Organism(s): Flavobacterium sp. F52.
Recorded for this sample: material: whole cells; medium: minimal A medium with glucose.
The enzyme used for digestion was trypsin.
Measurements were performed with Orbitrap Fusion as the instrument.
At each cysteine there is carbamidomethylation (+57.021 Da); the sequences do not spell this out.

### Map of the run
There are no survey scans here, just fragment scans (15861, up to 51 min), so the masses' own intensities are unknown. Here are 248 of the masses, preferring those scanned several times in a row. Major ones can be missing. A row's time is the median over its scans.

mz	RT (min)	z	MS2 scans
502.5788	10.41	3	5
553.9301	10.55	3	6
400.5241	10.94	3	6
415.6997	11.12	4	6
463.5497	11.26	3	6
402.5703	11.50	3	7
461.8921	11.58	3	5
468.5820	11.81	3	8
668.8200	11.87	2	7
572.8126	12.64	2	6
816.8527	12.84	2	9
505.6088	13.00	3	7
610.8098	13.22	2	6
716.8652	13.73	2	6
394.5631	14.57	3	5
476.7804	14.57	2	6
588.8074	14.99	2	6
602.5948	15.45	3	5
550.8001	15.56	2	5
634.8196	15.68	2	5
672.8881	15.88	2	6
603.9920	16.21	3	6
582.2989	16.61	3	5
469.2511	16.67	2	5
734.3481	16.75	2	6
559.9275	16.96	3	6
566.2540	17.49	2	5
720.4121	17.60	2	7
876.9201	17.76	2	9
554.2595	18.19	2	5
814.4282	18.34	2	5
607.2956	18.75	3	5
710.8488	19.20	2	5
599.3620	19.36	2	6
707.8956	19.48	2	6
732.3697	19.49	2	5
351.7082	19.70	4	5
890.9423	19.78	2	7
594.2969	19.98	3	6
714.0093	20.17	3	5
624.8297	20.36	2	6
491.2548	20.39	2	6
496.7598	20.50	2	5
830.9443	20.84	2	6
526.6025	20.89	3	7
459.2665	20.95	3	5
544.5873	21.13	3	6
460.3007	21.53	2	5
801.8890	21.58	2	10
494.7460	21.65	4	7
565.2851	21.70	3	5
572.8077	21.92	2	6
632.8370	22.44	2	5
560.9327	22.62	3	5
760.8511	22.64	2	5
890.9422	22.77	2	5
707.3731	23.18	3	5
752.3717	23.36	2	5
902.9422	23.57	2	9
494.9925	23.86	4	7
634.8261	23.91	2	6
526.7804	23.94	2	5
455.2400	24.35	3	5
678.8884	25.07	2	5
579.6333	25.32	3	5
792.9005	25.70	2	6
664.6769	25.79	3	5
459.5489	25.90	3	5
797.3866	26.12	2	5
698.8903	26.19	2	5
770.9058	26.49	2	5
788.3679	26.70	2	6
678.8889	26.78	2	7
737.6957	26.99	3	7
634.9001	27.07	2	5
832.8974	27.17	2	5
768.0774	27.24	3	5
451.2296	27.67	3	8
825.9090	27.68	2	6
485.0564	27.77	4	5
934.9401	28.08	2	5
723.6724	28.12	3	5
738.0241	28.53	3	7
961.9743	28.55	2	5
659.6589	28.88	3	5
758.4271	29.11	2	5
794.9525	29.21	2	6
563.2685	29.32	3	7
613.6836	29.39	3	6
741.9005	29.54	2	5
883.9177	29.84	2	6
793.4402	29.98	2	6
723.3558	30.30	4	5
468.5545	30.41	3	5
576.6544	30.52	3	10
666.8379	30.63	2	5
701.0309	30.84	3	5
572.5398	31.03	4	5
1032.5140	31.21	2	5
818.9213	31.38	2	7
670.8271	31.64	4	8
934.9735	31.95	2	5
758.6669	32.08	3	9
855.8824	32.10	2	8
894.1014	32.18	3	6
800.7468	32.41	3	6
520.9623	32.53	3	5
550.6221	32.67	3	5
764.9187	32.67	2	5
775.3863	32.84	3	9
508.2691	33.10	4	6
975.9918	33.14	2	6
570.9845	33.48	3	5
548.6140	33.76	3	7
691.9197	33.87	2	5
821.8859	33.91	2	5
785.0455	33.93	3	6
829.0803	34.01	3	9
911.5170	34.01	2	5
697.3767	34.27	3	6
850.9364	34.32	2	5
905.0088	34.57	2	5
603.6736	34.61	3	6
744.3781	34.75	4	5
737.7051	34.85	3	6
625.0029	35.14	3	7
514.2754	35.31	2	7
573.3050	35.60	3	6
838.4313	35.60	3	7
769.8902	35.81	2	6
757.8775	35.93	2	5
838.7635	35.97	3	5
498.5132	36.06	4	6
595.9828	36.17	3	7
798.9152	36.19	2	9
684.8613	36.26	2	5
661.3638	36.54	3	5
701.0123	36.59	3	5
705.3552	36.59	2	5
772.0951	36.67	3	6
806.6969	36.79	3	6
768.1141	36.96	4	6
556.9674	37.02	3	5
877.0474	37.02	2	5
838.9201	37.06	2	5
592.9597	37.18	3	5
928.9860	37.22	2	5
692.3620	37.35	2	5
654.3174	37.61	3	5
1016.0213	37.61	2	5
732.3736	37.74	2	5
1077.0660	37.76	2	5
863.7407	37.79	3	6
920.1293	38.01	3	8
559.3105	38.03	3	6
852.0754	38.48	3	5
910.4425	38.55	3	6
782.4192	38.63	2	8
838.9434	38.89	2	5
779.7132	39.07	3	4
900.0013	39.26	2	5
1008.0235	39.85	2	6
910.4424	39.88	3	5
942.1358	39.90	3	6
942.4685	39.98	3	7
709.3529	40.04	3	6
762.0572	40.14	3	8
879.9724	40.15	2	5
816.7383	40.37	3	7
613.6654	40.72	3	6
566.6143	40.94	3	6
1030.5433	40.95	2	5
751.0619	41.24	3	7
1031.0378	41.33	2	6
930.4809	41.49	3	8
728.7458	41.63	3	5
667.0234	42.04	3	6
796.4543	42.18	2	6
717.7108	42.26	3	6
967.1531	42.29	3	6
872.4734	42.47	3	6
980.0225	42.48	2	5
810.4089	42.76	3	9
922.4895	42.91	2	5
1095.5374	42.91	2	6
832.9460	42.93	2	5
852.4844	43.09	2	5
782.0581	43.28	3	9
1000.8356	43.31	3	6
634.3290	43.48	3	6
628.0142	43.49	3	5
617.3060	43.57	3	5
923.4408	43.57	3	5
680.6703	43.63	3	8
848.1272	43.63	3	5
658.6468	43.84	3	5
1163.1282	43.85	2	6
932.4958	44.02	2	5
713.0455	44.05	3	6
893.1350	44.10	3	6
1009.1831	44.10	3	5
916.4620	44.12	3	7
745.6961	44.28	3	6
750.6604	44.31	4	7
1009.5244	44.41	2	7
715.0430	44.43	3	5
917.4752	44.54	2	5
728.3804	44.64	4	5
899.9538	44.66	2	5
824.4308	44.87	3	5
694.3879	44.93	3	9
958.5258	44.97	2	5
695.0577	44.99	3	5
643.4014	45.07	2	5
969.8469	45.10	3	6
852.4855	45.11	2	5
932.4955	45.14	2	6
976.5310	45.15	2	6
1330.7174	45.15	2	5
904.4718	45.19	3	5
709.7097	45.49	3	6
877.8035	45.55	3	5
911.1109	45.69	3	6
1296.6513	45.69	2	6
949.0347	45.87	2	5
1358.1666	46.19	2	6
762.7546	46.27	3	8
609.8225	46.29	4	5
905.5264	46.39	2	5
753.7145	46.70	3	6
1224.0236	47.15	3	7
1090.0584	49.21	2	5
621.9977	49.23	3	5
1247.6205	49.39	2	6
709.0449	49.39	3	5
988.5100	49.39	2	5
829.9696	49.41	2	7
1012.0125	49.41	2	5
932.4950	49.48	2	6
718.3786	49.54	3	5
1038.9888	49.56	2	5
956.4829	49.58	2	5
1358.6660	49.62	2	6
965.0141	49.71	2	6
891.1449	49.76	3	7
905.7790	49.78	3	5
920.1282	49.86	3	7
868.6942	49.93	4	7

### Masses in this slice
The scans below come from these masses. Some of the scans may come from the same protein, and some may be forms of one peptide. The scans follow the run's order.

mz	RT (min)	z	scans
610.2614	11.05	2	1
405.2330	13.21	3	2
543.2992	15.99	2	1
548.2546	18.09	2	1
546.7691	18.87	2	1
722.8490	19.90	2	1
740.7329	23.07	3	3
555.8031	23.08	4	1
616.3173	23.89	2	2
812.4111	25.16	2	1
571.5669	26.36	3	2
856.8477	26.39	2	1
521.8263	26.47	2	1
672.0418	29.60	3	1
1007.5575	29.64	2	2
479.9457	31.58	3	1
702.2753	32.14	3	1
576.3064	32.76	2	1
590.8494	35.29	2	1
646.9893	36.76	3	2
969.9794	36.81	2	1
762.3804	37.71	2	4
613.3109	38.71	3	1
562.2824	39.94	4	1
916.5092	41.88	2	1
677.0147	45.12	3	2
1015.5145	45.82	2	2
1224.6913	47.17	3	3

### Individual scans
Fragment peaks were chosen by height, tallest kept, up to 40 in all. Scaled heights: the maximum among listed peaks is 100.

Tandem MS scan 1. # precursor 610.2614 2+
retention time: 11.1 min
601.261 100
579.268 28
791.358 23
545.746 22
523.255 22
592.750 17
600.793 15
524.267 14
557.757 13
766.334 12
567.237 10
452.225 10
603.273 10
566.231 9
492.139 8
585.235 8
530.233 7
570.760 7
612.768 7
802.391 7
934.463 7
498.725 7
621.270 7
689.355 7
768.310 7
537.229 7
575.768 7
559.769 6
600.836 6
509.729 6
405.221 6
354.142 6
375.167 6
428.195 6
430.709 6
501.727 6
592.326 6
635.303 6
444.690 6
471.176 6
Candidates: {"EGQNHMAYNR": "very likely"}
Identified fragments: 601.261 prec-H2O^2 | 791.358 y(6) | 545.746 y(9)^2 | 452.225 y(3) | 566.231 b(5) | 768.310 b(7) | 537.229 y(9)-NH3^2 | 444.690 y(7)-NH3^2

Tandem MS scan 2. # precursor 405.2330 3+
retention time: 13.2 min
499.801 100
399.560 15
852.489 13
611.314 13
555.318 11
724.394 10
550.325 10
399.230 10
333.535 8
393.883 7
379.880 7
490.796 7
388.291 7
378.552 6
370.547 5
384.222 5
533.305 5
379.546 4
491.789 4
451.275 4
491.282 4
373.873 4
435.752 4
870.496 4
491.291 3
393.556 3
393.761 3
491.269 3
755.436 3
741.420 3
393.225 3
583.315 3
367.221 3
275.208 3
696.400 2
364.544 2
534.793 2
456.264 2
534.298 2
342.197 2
Candidates: {"NTPDRLEIKK": "near certain"}
Identified fragments: 499.801 y(8)^2 | 399.560 prec-NH3^3 | 611.314 int. PDRLE | 724.394 int. PDRLEI | 550.325 y(9)^2 | 399.230 prec-H2O^3 | 333.535 y(8)^3 | 490.796 y(8)-H2O^2 | 388.291 y(3) | 491.789 y(8)-NH3^2+i | 451.275 y(7)^2 | 491.291 y(8)-NH3^2 | 393.761 y(6)^2 | 367.221 y(9)^3 | 275.208 y(2) | 534.298 b(9)^2

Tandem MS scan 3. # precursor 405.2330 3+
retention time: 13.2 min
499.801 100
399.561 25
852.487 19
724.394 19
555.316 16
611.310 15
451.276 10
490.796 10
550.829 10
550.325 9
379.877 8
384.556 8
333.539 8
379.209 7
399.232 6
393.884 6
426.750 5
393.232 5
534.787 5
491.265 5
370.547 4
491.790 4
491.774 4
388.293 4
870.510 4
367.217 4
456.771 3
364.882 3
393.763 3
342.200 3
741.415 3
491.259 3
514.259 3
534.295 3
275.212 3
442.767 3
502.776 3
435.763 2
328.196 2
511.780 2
Same precursor as scan 2 and at about the same time. The peaks in common include scan 2's y(2), y(3), y(6)^2, y(7)^2, y(8)^2, y(8)^3, y(9)^2 and y(9)^3.
Candidates: {"NTPDRLEIKK": "near certain"}
Identified fragments: 499.801 y(8)^2 | 399.561 prec-NH3^3 | 724.394 int. PDRLEI | 611.310 int. PDRLE | 451.276 y(7)^2 | 490.796 y(8)-H2O^2 | 550.829 y(9)^2+i | 550.325 y(9)^2 | 333.539 y(8)^3 | 399.232 prec-H2O^3 | 388.293 y(3) | 367.217 y(9)^3 | 393.763 y(6)^2 | 514.259 int. DRLE | 534.295 b(9)^2 | 275.212 y(2) | 442.767 y(7)-NH3^2

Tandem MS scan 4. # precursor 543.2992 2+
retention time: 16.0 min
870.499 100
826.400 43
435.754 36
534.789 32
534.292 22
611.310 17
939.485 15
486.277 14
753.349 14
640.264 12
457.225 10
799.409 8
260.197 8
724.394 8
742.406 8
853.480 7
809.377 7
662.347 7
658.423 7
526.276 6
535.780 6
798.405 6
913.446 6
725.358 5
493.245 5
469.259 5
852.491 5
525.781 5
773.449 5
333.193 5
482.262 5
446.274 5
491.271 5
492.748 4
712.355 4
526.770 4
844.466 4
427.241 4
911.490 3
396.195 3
Relative to scan 2, this peptide measures about 128.09 Da lighter. Moved by the same mass, divided by the ion's charge: scan 2's y(3) to 260.197 (y(2) here), y(8)^2 to 435.754 (y(7)^2 here), y(9)^2 to 486.277 (y(8)^2 here).
Candidates: {"NTPDRLEIK": "near certain"}
Identified fragments: 870.499 y(7) | 826.400 b(7) | 435.754 y(7)^2 | 534.789 prec-NH3^2 | 534.292 prec-H2O^2 | 611.310 int. PDRLE | 939.485 b(8) | 486.277 y(8)^2 | 260.197 y(2) | 724.394 int. PDRLEI | 853.480 y(7)-NH3 | 809.377 b(7)-NH3 | 658.423 y(5) | 798.405 a(7) | 852.491 y(7)-H2O | 773.449 y(6) | 427.241 y(7)-NH3^2 | 911.490 a(8)
Another precursor seems to contribute: TANHTDIWK/2 at m/z 543.27, with 333.193 y(2) | 446.274 y(3) | 640.264 b(6) | 662.347 y(5) | 753.349 b(7) | 799.409 y(6) | 913.446 y(7)

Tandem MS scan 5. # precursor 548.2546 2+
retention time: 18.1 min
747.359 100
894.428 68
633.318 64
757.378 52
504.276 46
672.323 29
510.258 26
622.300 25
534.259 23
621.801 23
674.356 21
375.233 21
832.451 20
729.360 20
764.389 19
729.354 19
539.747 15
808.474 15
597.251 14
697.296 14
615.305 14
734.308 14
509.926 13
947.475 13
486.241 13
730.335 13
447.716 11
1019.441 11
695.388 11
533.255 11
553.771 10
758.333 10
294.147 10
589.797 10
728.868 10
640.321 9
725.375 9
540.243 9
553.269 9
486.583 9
Candidates: {"SNFNEESLR": "near certain"}
Identified fragments: 747.359 y(6) | 894.428 y(7) | 633.318 y(5) | 504.276 y(4) | 375.233 y(3) | 729.354 y(6)-H2O | 615.305 y(5)-H2O | 730.335 y(6)-NH3 | 447.716 y(7)^2

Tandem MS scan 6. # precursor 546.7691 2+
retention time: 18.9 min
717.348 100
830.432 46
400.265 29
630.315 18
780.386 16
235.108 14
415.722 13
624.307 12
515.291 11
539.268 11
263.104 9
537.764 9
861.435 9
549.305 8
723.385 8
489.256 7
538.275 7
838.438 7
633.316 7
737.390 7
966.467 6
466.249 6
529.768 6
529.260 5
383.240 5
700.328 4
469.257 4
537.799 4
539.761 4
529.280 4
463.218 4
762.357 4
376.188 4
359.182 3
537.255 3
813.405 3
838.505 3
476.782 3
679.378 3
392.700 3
Candidates: {"DFLSDDPKR": "near certain"}
Identified fragments: 717.348 y(6) | 830.432 y(7) | 400.265 y(3) | 630.315 y(5) | 235.108 a(2) | 415.722 y(7)^2 | 515.291 y(4) | 263.104 b(2) | 537.764 prec-H2O^2 | 489.256 y(8)^2 | 383.240 y(3)-NH3 | 700.328 y(6)-NH3 | 463.218 b(4) | 376.188 b(3) | 359.182 y(6)^2 | 813.405 y(7)-NH3

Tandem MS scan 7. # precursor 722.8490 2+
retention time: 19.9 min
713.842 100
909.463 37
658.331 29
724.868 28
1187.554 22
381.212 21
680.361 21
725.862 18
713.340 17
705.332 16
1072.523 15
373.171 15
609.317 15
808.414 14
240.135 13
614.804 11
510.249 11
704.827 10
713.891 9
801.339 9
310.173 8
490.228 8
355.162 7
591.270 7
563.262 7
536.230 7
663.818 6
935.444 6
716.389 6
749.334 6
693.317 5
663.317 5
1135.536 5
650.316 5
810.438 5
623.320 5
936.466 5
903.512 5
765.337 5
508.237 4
Candidates: {"EKDYTQAVEAYK": "near certain"}
Identified fragments: 713.842 prec-H2O^2 | 909.463 y(8) | 658.331 y(11)^2 | 1187.554 y(10) | 381.212 y(3) | 680.361 y(6) | 1072.523 y(9) | 373.171 b(3) | 609.317 y(5) | 808.414 y(7) | 240.135 b(2)-H2O | 510.249 y(4) | 310.173 y(2) | 355.162 b(3)-H2O | 536.230 b(4) | 935.444 b(8) | 1135.536 b(10) | 765.337 b(6) | 508.237 a(4)

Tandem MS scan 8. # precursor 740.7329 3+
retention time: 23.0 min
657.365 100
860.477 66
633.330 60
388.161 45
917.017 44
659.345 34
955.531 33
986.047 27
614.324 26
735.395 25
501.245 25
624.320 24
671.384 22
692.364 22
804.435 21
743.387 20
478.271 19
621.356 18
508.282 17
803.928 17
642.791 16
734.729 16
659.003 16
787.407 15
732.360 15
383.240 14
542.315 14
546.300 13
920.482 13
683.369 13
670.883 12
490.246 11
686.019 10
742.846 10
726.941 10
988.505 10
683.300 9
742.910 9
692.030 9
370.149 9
Candidates: {"SYHLLEHVGTKPNVVYHVK": "near certain"}
Identified fragments: 657.365 y(17)^3 | 860.477 y(15)^2 | 633.330 b(11)^2 | 388.161 b(3) | 917.017 y(16)^2 | 955.531 y(8) | 614.324 b(5) | 501.245 b(4) | 624.320 b(11)-H2O^2 | 804.435 y(14)^2+i | 478.271 y(8)^2 | 621.356 y(11)^2 | 803.928 y(14)^2 | 734.729 prec-H2O^3 | 383.240 y(3) | 542.315 y(9)^2 | 546.300 y(4) | 670.883 y(12)^2 | 490.246 b(8)^2 | 370.149 b(3)-H2O

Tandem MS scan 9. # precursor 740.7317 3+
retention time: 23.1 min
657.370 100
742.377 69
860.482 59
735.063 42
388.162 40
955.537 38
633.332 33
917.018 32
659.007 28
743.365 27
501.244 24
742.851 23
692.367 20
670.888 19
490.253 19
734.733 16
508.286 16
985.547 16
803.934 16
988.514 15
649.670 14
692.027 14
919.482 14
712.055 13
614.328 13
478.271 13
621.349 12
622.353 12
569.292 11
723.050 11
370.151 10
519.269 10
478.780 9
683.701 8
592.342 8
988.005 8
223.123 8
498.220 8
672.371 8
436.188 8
Same precursor as scan 8 and at about the same time. Recurring here: scan 8's y(8), y(8)^2, y(11)^2, y(12)^2, y(14)^2, y(15)^2, y(16)^2 and y(17)^3.
Candidates: {"SYHLLEHVGTKPNVVYHVK": "near certain"}
Identified fragments: 657.370 y(17)^3 | 860.482 y(15)^2 | 735.063 prec-NH3^3 | 388.162 b(3) | 955.537 y(8) | 633.332 b(11)^2 | 917.018 y(16)^2 | 743.365 b(6) | 501.244 b(4) | 670.888 y(12)^2 | 490.253 b(8)^2 | 734.733 prec-H2O^3 | 985.547 y(17)^2 | 803.934 y(14)^2 | 988.514 b(17)^2+i | 919.482 b(16)^2 | 614.328 b(5) | 478.271 y(8)^2 | 621.349 y(11)^2 | 569.292 b(10)^2 | 370.151 b(3)-H2O | 988.005 b(17)^2

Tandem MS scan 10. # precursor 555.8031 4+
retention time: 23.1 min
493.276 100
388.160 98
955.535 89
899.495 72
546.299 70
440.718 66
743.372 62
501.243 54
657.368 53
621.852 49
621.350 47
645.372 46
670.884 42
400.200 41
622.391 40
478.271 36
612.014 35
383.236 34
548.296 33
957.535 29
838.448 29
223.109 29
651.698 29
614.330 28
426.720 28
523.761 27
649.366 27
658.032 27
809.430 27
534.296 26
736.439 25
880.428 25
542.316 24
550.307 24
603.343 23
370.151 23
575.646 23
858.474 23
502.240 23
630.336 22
Same neutral mass as scan 8, at another charge and at about the same time. Shared peaks include that scan's y(3), y(4), y(8), y(8)^2, y(9)^2, y(11)^2, y(12)^2 and y(17)^3.
Candidates: {"SYHLLEHVGTKPNVVYHVK": "near certain"}
Identified fragments: 493.276 y(13)^3 | 388.160 b(3) | 955.535 y(8) | 546.299 y(4) | 440.718 b(7)^2 | 743.372 b(6) | 501.243 b(4) | 657.368 y(17)^3 | 621.852 y(11)^2+i | 621.350 y(11)^2 | 645.372 y(5) | 670.884 y(12)^2 | 400.200 int. VYH | 478.271 y(8)^2 | 383.236 y(3) | 223.109 a(2) | 614.330 b(5) | 880.428 b(7) | 542.316 y(9)^2 | 370.151 b(3)-H2O | 858.474 y(7)

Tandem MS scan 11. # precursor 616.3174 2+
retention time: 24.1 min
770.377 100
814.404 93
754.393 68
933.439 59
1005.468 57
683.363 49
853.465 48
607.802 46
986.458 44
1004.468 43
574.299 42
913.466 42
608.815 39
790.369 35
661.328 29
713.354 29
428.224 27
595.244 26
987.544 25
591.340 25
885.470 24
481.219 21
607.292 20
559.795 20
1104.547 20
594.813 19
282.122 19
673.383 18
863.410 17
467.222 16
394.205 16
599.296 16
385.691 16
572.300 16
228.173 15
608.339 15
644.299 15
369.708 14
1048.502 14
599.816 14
Candidates: {"KVDVEGWGDVK": "near certain"}
Identified fragments: 814.404 b(7) | 607.802 prec-NH3^2 | 986.458 b(9) | 1004.468 y(9) | 790.369 y(7) | 661.328 y(6) | 228.173 b(2) | 644.299 y(6)-NH3

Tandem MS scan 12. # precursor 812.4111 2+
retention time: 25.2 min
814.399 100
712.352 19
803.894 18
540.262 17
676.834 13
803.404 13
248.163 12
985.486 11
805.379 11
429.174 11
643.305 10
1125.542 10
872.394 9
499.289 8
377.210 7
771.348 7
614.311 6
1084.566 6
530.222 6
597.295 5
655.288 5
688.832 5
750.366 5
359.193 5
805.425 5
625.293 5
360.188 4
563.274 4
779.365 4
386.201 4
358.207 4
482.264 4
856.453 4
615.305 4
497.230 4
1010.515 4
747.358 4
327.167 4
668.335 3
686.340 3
Candidates: {"SLANIDKNLDYETK": "near certain"}
Identified fragments: 712.352 y(12)^2 | 803.894 prec-NH3^2 | 540.262 y(4) | 676.834 y(11)^2 | 803.404 prec-H2O^2 | 248.163 y(2) | 1125.542 y(9) | 499.289 b(5) | 377.210 y(3) | 614.311 b(6) | 1084.566 b(10) | 597.295 b(6)-NH3 | 655.288 y(5) | 688.832 b(12)^2 | 750.366 y(6)-H2O | 359.193 y(3)-H2O | 563.274 y(9)^2 | 386.201 b(4) | 358.207 a(4) | 482.264 b(5)-NH3 | 856.453 b(8) | 615.305 b(11)-H2O^2 | 1010.515 y(8) | 668.335 y(11)-NH3^2

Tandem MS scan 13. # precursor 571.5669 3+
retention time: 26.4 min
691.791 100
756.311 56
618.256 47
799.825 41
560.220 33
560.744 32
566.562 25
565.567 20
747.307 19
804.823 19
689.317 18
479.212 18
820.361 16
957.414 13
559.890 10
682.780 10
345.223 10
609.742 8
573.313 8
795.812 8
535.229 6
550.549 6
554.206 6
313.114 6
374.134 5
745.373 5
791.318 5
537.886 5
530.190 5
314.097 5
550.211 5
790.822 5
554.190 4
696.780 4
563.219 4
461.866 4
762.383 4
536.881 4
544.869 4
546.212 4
Candidates: {"NSEFDYHMNDDLGR": "near certain"}
Identified fragments: 691.791 y(11)^2 | 756.311 y(12)^2 | 618.256 y(10)^2 | 799.825 y(13)^2 | 560.744 y(9)^2 | 565.567 prec-H2O^3 | 747.307 y(12)-H2O^2 | 689.317 y(6) | 479.212 y(8)^2 | 820.361 y(7) | 957.414 y(8) | 682.780 y(11)-H2O^2 | 345.223 y(3) | 609.742 y(10)-NH3^2 | 313.114 b(3)-H2O | 791.318 y(13)-NH3^2 | 314.097 b(3)-NH3 | 790.822 y(13)-H2O^2 | 563.219 int. FDYH | 546.212 int. YHMN

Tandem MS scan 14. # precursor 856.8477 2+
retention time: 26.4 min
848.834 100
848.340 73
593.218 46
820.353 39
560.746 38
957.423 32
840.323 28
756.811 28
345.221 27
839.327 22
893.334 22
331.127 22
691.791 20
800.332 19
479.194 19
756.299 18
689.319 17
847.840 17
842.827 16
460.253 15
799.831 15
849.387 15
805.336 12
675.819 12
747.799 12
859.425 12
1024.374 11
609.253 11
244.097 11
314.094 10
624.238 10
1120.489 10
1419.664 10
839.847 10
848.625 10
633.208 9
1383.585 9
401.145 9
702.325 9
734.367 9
The same neutral mass as scan 13, at another charge and at about the same time. Shared peaks include scan 13's y(3), y(6), y(7), y(8), y(9)^2, y(11)^2 and y(13)^2.
Candidates: {"NSEFDYHMNDDLGR": "near certain"}
Identified fragments: 848.340 prec-NH3^2 | 593.218 b(5) | 820.353 y(7) | 560.746 y(9)^2 | 957.423 y(8) | 345.221 y(3) | 893.334 b(7) | 331.127 b(3) | 691.791 y(11)^2 | 800.332 y(13)^2+i | 689.319 y(6) | 847.840 prec-H2O^2 | 460.253 y(4) | 799.831 y(13)^2 | 747.799 y(12)-NH3^2 | 1024.374 b(8) | 609.253 y(10)-H2O^2 | 314.094 b(3)-NH3 | 1120.489 y(9)

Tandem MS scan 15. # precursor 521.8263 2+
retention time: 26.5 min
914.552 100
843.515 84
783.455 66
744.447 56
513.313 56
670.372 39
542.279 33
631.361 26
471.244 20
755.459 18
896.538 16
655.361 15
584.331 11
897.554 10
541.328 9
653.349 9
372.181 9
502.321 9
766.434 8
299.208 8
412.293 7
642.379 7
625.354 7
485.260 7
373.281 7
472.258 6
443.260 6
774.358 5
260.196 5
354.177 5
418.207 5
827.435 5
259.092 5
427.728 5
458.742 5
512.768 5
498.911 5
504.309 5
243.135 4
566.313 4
Candidates: {"KAVLEEIIK": "near certain"}
Identified fragments: 914.552 y(8) | 843.515 y(7) | 783.455 b(7) | 744.447 y(6) | 513.313 prec-NH3^2 | 670.372 b(6) | 631.361 y(5) | 471.244 int. VLEE | 755.459 a(7) | 896.538 b(8) | 541.328 b(5) | 653.349 b(6)-NH3 | 502.321 y(4) | 766.434 b(7)-NH3 | 299.208 b(3) | 412.293 b(4) | 642.379 a(6) | 485.260 int. LEEI | 373.281 y(3) | 260.196 y(2) | 259.092 int. EE | 243.135 int. LE

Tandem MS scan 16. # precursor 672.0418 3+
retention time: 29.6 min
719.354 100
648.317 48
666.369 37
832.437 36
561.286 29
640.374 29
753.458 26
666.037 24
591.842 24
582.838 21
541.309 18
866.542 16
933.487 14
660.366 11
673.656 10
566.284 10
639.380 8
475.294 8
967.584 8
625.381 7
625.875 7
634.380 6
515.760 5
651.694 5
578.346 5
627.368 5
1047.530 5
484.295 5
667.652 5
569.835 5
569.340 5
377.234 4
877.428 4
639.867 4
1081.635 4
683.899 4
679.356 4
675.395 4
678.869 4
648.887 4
Candidates: {"AKGGQVVLLTNTLASPSTEK": "near certain"}
Identified fragments: 719.354 y(7) | 648.317 y(6) | 666.369 prec-NH3^3 | 832.437 y(8) | 561.286 y(5) | 640.374 b(7) | 753.458 b(8) | 666.037 prec-H2O^3 | 591.842 b(12)^2 | 582.838 b(12)-H2O^2 | 541.309 b(6) | 866.542 b(9) | 933.487 y(9) | 566.284 y(11)-NH3^2 | 639.380 b(13)-H2O^2 | 475.294 b(10)-H2O^2 | 967.584 b(10) | 515.760 y(10)-NH3^2 | 1047.530 y(10) | 484.295 b(10)^2 | 377.234 b(8)^2 | 639.867 b(13)-NH3^2 | 1081.635 b(11) | 683.899 b(14)^2 | 679.356 y(13)-NH3^2 | 675.395 b(14)-NH3^2 | 678.869 y(13)-H2O^2

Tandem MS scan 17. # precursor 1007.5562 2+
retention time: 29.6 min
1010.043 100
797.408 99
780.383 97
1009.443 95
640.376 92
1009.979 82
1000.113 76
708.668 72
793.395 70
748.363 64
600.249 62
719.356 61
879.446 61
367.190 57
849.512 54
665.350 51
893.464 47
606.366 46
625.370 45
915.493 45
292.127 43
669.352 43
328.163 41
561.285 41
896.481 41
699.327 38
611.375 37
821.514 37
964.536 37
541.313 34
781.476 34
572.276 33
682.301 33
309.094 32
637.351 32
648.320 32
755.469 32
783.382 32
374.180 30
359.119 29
The same neutral mass as scan 16, in a different charge state and at about the same time. The peaks in common include that scan's b(6), b(7), y(5), y(6) and y(7).
Candidates: {"AKGGQVVLLTNTLASPSTEK": "very likely"}
Identified fragments: 640.376 b(7) | 719.356 y(7) | 849.512 b(9)-NH3 | 561.285 y(5) | 541.313 b(6) | 648.320 y(6)

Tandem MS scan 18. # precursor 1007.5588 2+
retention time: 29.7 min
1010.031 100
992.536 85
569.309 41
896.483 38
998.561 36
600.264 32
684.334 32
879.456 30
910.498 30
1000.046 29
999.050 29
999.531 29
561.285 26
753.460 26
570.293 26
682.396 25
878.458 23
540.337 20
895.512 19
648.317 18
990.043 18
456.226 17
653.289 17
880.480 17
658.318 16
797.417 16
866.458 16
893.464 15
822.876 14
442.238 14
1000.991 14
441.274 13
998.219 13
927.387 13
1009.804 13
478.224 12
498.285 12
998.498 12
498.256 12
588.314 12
The same neutral mass as scan 16, in a different charge state and at about the same time. Shared peaks include that scan's b(8), y(5) and y(6).
Candidates: {"AKGGQVVLLTNTLASPSTEK": "toss-up"}
Identified fragments: 998.561 prec-H2O^2 | 999.050 prec-NH3^2 | 561.285 y(5) | 753.460 b(8) | 648.317 y(6) | 442.238 b(5)

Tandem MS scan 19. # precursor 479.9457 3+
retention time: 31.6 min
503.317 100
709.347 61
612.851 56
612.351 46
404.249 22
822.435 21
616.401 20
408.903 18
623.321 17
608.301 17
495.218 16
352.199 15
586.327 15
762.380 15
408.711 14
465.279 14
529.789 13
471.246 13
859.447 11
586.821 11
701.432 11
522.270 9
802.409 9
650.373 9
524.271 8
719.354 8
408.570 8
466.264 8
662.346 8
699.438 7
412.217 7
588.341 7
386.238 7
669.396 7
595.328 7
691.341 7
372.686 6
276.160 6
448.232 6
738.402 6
Candidates: {"TIHLEDLIVKEK": "near certain"}
Identified fragments: 503.317 y(4) | 709.347 b(6) | 612.851 y(10)^2+i | 612.351 y(10)^2 | 404.249 y(3) | 822.435 b(7) | 616.401 y(5) | 495.218 int. HLED | 352.199 b(3) | 465.279 b(4) | 471.246 int. LEDL | 408.570 y(10)^3 | 386.238 y(3)-H2O | 691.341 b(6)-H2O | 276.160 y(2)

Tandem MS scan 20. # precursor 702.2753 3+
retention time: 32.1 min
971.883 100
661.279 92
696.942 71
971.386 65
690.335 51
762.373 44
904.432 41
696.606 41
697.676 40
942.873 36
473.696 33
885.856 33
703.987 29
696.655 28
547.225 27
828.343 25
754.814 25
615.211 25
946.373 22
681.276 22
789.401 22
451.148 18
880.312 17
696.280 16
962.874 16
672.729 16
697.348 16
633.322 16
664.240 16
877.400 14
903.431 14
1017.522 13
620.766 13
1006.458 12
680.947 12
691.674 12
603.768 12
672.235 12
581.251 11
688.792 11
Candidates: {"YGDDFMHSM(+15.99)ENGGWDLSK": "very likely"}
Identified fragments: 971.883 y(17)^2+i | 696.942 prec-NH3^3+i | 971.386 y(17)^2 | 762.373 y(7) | 696.606 prec-NH3^3 | 942.873 y(16)^2 | 615.211 b(10)^2 | 681.276 prec-CH4SO^3+i | 451.148 b(4) | 696.280 prec-H2O^3 | 962.874 y(17)-NH3^2 | 680.947 prec-CH4SO^3 | 672.235 b(11)^2 | 688.792 y(12)^2

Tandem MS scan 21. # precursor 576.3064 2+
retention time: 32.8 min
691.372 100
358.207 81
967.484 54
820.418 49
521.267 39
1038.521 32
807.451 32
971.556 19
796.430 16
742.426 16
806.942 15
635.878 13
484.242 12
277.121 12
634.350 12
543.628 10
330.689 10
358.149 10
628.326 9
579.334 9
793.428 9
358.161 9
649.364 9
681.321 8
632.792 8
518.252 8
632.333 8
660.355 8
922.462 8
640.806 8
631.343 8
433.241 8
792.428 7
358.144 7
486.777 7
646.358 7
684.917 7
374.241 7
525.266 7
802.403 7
Candidates: {"IAFEGLYPNK": "near certain"}
Identified fragments: 691.372 y(6) | 358.207 y(3) | 967.484 y(8) | 820.418 y(7) | 521.267 y(4) | 1038.521 y(9) | 484.242 y(8)^2 | 634.350 y(5) | 518.252 b(5) | 631.343 b(6) | 802.403 y(7)-H2O

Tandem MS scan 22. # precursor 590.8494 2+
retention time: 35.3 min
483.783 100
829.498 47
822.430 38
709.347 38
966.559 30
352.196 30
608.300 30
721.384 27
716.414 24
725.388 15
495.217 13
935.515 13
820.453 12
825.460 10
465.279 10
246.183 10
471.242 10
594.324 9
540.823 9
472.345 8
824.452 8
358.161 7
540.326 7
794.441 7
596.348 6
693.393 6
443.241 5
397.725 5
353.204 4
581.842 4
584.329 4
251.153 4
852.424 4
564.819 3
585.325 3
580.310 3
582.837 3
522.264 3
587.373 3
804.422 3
Compared with scan 19, this peptide measures about 257.13 Da lighter. Shared peaks include that scan's b(3), b(4), b(6) and b(7). Shifted by that mass, divided by the ion's charge: scan 19's y(4) to 246.183 (y(2) here), y(10)^2 to 483.783 (y(8)^2 here).
Candidates: {"TIHLEDLIVK": "near certain"}
Identified fragments: 483.783 y(8)^2 | 829.498 y(7) | 822.430 b(7) | 709.347 b(6) | 966.559 y(8) | 352.196 b(3) | 716.414 y(6) | 495.217 int. HLED | 935.515 b(8) | 465.279 b(4) | 246.183 y(2) | 471.242 int. LEDL | 594.324 b(5) | 540.823 y(9)^2+i | 472.345 y(4) | 358.161 int. LED | 540.326 y(9)^2 | 794.441 a(7) | 581.842 prec-H2O^2 | 587.373 y(5) | 804.422 b(7)-H2O

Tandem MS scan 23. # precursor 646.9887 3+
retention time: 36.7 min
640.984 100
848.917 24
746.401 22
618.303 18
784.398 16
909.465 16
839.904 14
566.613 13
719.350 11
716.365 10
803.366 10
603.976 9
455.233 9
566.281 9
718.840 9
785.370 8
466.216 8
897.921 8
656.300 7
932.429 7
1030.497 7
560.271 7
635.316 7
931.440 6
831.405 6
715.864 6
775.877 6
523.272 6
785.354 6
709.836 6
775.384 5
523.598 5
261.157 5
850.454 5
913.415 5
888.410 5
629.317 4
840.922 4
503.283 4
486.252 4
Candidates: {"EIEHFFQVYKDLENK": "near certain"}
Identified fragments: 640.984 prec-H2O^3 | 848.917 y(13)^2 | 746.401 y(6) | 618.303 y(5) | 784.398 y(12)^2 | 909.465 y(7) | 839.904 b(13)^2 | 566.613 y(13)^3+i | 716.365 y(11)^2+i | 803.366 b(6) | 603.976 y(14)^3 | 455.233 y(7)^2 | 566.281 y(13)^3 | 718.840 b(11)^2 | 466.216 b(7)^2 | 656.300 b(5) | 1030.497 b(8) | 931.440 b(7) | 831.405 b(13)-NH3^2 | 715.864 y(11)^2 | 775.877 y(12)-NH3^2 | 785.354 b(6)-H2O | 709.836 b(11)-H2O^2 | 775.384 b(12)^2 | 261.157 y(2) | 913.415 b(7)-H2O | 888.410 b(14)-NH3^2 | 503.283 y(4) | 486.252 y(4)-NH3

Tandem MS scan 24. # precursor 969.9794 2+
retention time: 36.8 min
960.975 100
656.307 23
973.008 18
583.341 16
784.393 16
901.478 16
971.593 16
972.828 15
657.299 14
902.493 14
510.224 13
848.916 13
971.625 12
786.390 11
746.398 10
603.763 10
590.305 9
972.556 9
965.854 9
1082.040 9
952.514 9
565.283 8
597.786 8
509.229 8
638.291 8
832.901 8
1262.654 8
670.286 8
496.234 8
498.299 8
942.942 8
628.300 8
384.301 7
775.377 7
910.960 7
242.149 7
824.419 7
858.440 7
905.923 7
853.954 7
The same neutral mass as scan 23, in a different charge state and at about the same time. Shared peaks include scan 23's b(5), b(12)^2, y(6), y(12)^2 and y(13)^2.
Candidates: {"EIEHFFQVYKDLENK": "very likely"}
Identified fragments: 960.975 prec-H2O^2 | 656.307 b(5) | 784.393 y(12)^2 | 848.916 y(13)^2 | 746.398 y(6) | 509.229 b(4) | 638.291 b(5)-H2O | 628.300 a(5) | 775.377 b(12)^2

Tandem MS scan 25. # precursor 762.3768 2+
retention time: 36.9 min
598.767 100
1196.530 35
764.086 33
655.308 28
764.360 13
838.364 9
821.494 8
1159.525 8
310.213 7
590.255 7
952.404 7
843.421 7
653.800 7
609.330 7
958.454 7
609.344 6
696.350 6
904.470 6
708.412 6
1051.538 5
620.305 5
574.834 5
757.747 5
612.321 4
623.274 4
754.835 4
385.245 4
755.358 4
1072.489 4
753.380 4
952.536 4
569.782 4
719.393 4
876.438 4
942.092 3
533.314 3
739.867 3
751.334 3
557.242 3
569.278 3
Candidates: {"ITIPFNSEADFNR": "very likely"}
Identified fragments: 598.767 y(10)^2 | 1196.530 y(10) | 655.308 y(11)^2 | 838.364 y(7) | 310.213 b(3)-H2O | 590.255 y(10)-NH3^2 | 952.404 y(8) | 751.334 y(6)

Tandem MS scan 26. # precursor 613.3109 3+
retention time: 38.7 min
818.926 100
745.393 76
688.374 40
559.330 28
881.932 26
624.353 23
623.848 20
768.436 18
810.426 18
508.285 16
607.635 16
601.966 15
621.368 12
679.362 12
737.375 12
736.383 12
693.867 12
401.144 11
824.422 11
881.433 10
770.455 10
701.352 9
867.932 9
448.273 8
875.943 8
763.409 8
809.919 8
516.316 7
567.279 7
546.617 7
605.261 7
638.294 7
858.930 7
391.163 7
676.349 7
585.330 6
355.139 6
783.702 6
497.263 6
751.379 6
Candidates: {"SNFNEESLRELATSIK": "very likely"}
Identified fragments: 818.926 y(14)^2 | 745.393 y(13)^2 | 688.374 y(12)^2 | 559.330 y(10)^2 | 624.353 y(11)^2+i | 623.848 y(11)^2 | 607.635 prec-NH3^3 | 679.362 y(12)-H2O^2 | 736.383 y(13)-H2O^2 | 448.273 y(4) | 875.943 y(15)^2 | 809.919 y(14)-H2O^2 | 497.263 y(13)^3

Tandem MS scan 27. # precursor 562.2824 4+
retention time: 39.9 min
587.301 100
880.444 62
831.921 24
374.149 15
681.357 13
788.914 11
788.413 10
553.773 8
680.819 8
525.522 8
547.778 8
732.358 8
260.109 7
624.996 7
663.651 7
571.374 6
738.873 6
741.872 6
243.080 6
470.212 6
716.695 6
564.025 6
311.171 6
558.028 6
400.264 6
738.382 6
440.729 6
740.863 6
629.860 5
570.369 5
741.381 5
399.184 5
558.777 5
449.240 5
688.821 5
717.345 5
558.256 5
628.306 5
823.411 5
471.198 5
Candidates: {"MQNIPSVDLRDFLSDDPKR": "near certain"}
Identified fragments: 587.301 y(15)^3 | 880.444 y(15)^2 | 831.921 y(14)^2 | 374.149 b(3) | 681.357 y(11)^2 | 788.914 y(13)^2+i | 788.413 y(13)^2 | 260.109 b(2) | 624.996 y(16)^3 | 738.873 y(12)^2 | 243.080 b(2)-NH3 | 470.212 b(4)-NH3 | 558.028 prec-NH3^4 | 400.264 y(3) | 399.184 int. PSVD | 717.345 y(6) | 823.411 y(14)-NH3^2

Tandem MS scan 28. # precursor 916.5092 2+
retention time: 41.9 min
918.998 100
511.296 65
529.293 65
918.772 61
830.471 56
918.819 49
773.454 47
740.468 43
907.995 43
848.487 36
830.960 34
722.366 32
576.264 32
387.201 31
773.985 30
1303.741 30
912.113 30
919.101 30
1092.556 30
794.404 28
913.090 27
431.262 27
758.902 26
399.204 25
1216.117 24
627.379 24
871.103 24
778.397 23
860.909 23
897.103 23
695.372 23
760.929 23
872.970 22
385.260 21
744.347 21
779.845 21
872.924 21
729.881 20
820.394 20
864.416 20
Candidates: {"TADKLTTFDVLIEIPR": "very likely"}
Identified fragments: 511.296 b(5)-H2O | 529.293 b(5) | 830.471 y(14)^2 | 740.468 y(6) | 907.995 prec-NH3^2 | 1303.741 y(11) | 1092.556 b(10) | 627.379 y(5) | 385.260 y(3)

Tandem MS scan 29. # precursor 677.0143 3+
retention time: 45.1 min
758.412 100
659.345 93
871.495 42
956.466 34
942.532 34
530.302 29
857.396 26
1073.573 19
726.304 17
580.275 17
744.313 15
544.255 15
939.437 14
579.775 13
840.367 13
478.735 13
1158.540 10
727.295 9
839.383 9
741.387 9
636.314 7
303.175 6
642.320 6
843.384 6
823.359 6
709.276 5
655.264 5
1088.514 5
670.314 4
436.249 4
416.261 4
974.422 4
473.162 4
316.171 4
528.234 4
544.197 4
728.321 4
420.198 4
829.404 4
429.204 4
Candidates: {"IANDNESLVMALVENIQR": "near certain"}
Identified fragments: 758.412 y(6) | 659.345 y(5) | 871.495 y(7) | 956.466 b(9) | 942.532 y(8) | 530.302 y(4) | 857.396 b(8) | 1073.573 y(9) | 726.304 b(7)-H2O | 744.313 b(7) | 939.437 b(9)-NH3 | 840.367 b(8)-NH3 | 1158.540 b(11) | 839.383 b(8)-H2O | 741.387 y(6)-NH3 | 303.175 y(2) | 642.320 y(5)-NH3 | 436.249 y(7)^2 | 416.261 y(3) | 473.162 int. NDNE | 528.234 b(5) | 829.404 a(8)

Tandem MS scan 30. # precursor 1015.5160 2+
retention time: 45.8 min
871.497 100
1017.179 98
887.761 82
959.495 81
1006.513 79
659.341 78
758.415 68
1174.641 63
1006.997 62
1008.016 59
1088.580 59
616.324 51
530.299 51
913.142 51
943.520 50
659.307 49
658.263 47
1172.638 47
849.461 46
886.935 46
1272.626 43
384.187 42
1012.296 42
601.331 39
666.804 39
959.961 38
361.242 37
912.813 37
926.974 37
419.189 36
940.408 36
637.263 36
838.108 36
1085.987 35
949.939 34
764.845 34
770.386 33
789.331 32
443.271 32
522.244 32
Candidates: {"IAN(+0.98)DNESLVMALVENIQR": "toss-up", "IANDN(+0.98)ESLVMALVENIQR": "long shot"}
The doubt is over which residue is modified.
Identified fragments for the first candidate: 871.497 y(7) | 1006.513 prec-H2O^2 | 659.341 y(5) | 758.415 y(6) | 1006.997 prec-NH3^2 | 530.299 y(4) | 658.263 b(6) | 1172.638 y(10) | 1272.626 b(12) | 940.408 b(9)-NH3

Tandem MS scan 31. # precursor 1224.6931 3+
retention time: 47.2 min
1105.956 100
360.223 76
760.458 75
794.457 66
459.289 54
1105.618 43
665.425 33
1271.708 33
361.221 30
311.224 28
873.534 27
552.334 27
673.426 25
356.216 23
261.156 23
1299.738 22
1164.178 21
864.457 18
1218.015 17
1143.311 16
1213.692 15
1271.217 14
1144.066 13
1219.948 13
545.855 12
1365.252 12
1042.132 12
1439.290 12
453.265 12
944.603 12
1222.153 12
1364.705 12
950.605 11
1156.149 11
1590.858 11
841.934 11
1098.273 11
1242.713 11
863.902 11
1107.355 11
Candidates: none found
Several fragments fit a peptide of similar m/z: ELLPVLEPVAQSGKPLLIIAEDVDGEALSTLVVNK/3 at m/z 1224.02, with 261.156 y(2) | 356.216 b(3) | 360.223 y(3) | 459.289 y(4) | 665.425 b(6) | 673.426 y(6) | 760.458 y(7) | 873.534 y(8)

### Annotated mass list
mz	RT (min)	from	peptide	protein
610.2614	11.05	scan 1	EGQNHMAYNR	Prokaryotic molybdopterin-containing oxidoreductase family, iron-sulfur binding subunit (A0ABY0L546)
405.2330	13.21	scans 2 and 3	NTPDRLEIKK	rpmG
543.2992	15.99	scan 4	NTPDRLEIK	rpmG
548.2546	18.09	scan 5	SNFNEESLR	ParB-like partition protein (A0A444VSX4)
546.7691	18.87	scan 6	DFLSDDPKR	2OG-Fe(II) oxygenase (A0A444VYT6)
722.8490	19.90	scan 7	EKDYTQAVEAYK	Tetratricopeptide repeat protein (A0AAC9D3P7)
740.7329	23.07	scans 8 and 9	SYHLLEHVGTKPNVVYHVK	Prokaryotic molybdopterin-containing oxidoreductase family, iron-sulfur binding subunit (A0ABY0L546)
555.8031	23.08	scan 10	SYHLLEHVGTKPNVVYHVK	Prokaryotic molybdopterin-containing oxidoreductase family, iron-sulfur binding subunit (A0ABY0L546)
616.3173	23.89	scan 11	KVDVEGWGDVK	ppa
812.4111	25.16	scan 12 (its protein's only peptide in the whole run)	SLANIDKNLDYETK	Polyketide cyclase / dehydrase and lipid transport (A0AAC9D3B5) (rests on one peptide)
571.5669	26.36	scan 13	NSEFDYHMNDDLGR	Prokaryotic molybdopterin-containing oxidoreductase family, iron-sulfur binding subunit (A0ABY0L546)
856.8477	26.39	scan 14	NSEFDYHMNDDLGR	Prokaryotic molybdopterin-containing oxidoreductase family, iron-sulfur binding subunit (A0ABY0L546)
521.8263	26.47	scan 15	KAVLEEIIK	-
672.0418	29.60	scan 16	AKGGQVVLLTNTLASPSTEK	Prokaryotic molybdopterin-containing oxidoreductase family, iron-sulfur binding subunit (A0ABY0L546)
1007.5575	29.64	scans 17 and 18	AKGGQVVLLTNTLASPSTEK	Prokaryotic molybdopterin-containing oxidoreductase family, iron-sulfur binding subunit (A0ABY0L546)
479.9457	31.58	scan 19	TIHLEDLIVKEK	N-acetyltransferase GCN5 (A0A444W052)
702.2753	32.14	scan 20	YGDDFMHSM(+15.99)ENGGWDLSK	-
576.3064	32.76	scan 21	IAFEGLYPNK	META domain protein (A0AAC9D4K7)
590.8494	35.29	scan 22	TIHLEDLIVK	N-acetyltransferase GCN5 (A0A444W052)
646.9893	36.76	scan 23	EIEHFFQVYKDLENK	ppa
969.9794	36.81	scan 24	EIEHFFQVYKDLENK	ppa
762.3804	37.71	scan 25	ITIPFNSEADFNR	ParB-like partition protein (A0A444VSX4)
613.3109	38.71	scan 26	SNFNEESLRELATSIK	ParB-like partition protein (A0A444VSX4)
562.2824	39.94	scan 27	MQNIPSVDLRDFLSDDPKR	2OG-Fe(II) oxygenase (A0A444VYT6)
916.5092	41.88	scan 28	TADKLTTFDVLIEIPR	ppa
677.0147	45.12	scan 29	IANDNESLVMALVENIQR	ParB-like partition protein (A0A444VSX4)
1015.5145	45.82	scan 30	IAN(+0.98)DNESLVMALVENIQR (only a guess)	ParB-like partition protein (A0A444VSX4), if the peptide is right
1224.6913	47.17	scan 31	no label	-

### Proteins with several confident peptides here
- Scans 1, 8, 9, 10, 13, 14, 16 and 17: 4 peptides of Prokaryotic molybdopterin-containing oxidoreductase family, iron-sulfur binding subunit (SAMN02927916_0284, A0ABY0L546, Flavobacterium anhuiense). These scans cover residues 177-196, 868-877, 903-916 and 994-1012 of its 1016 residues. Scan 18 may belong here too.
- Scans 2, 3 and 4: 2 peptides of Large ribosomal subunit protein bL33 (rpmG, A0A0X8C847, Flavobacterium columnare). These scans cover residues 36-45 of its 60 residues.
- Scans 5, 25, 26 and 29: 4 peptides of ParB-like partition protein (NU08_4258, A0A444VSX4, Flavobacterium anhuiense). These scans cover residues 57-72, 116-133 and 281-293 of its 300 residues. Scan 30 may belong here too.
- Scans 6 and 27: 2 peptides of 2OG-Fe(II) oxygenase (NU08_2252, A0A444VYT6, Flavobacterium anhuiense). These scans cover residues 1-19 of its 316 residues.
- Scans 11, 23, 24 and 28: 3 peptides of Inorganic pyrophosphatase (ppa, A0A444W3E8, Flavobacterium anhuiense). These scans cover residues 2-17 and 124-149 of its 176 residues.
- Scans 19 and 22: 2 peptides of N-acetyltransferase GCN5 (NU08_1545, A0A444W052, Flavobacterium anhuiense). These scans cover residues 82-93 of its 162 residues.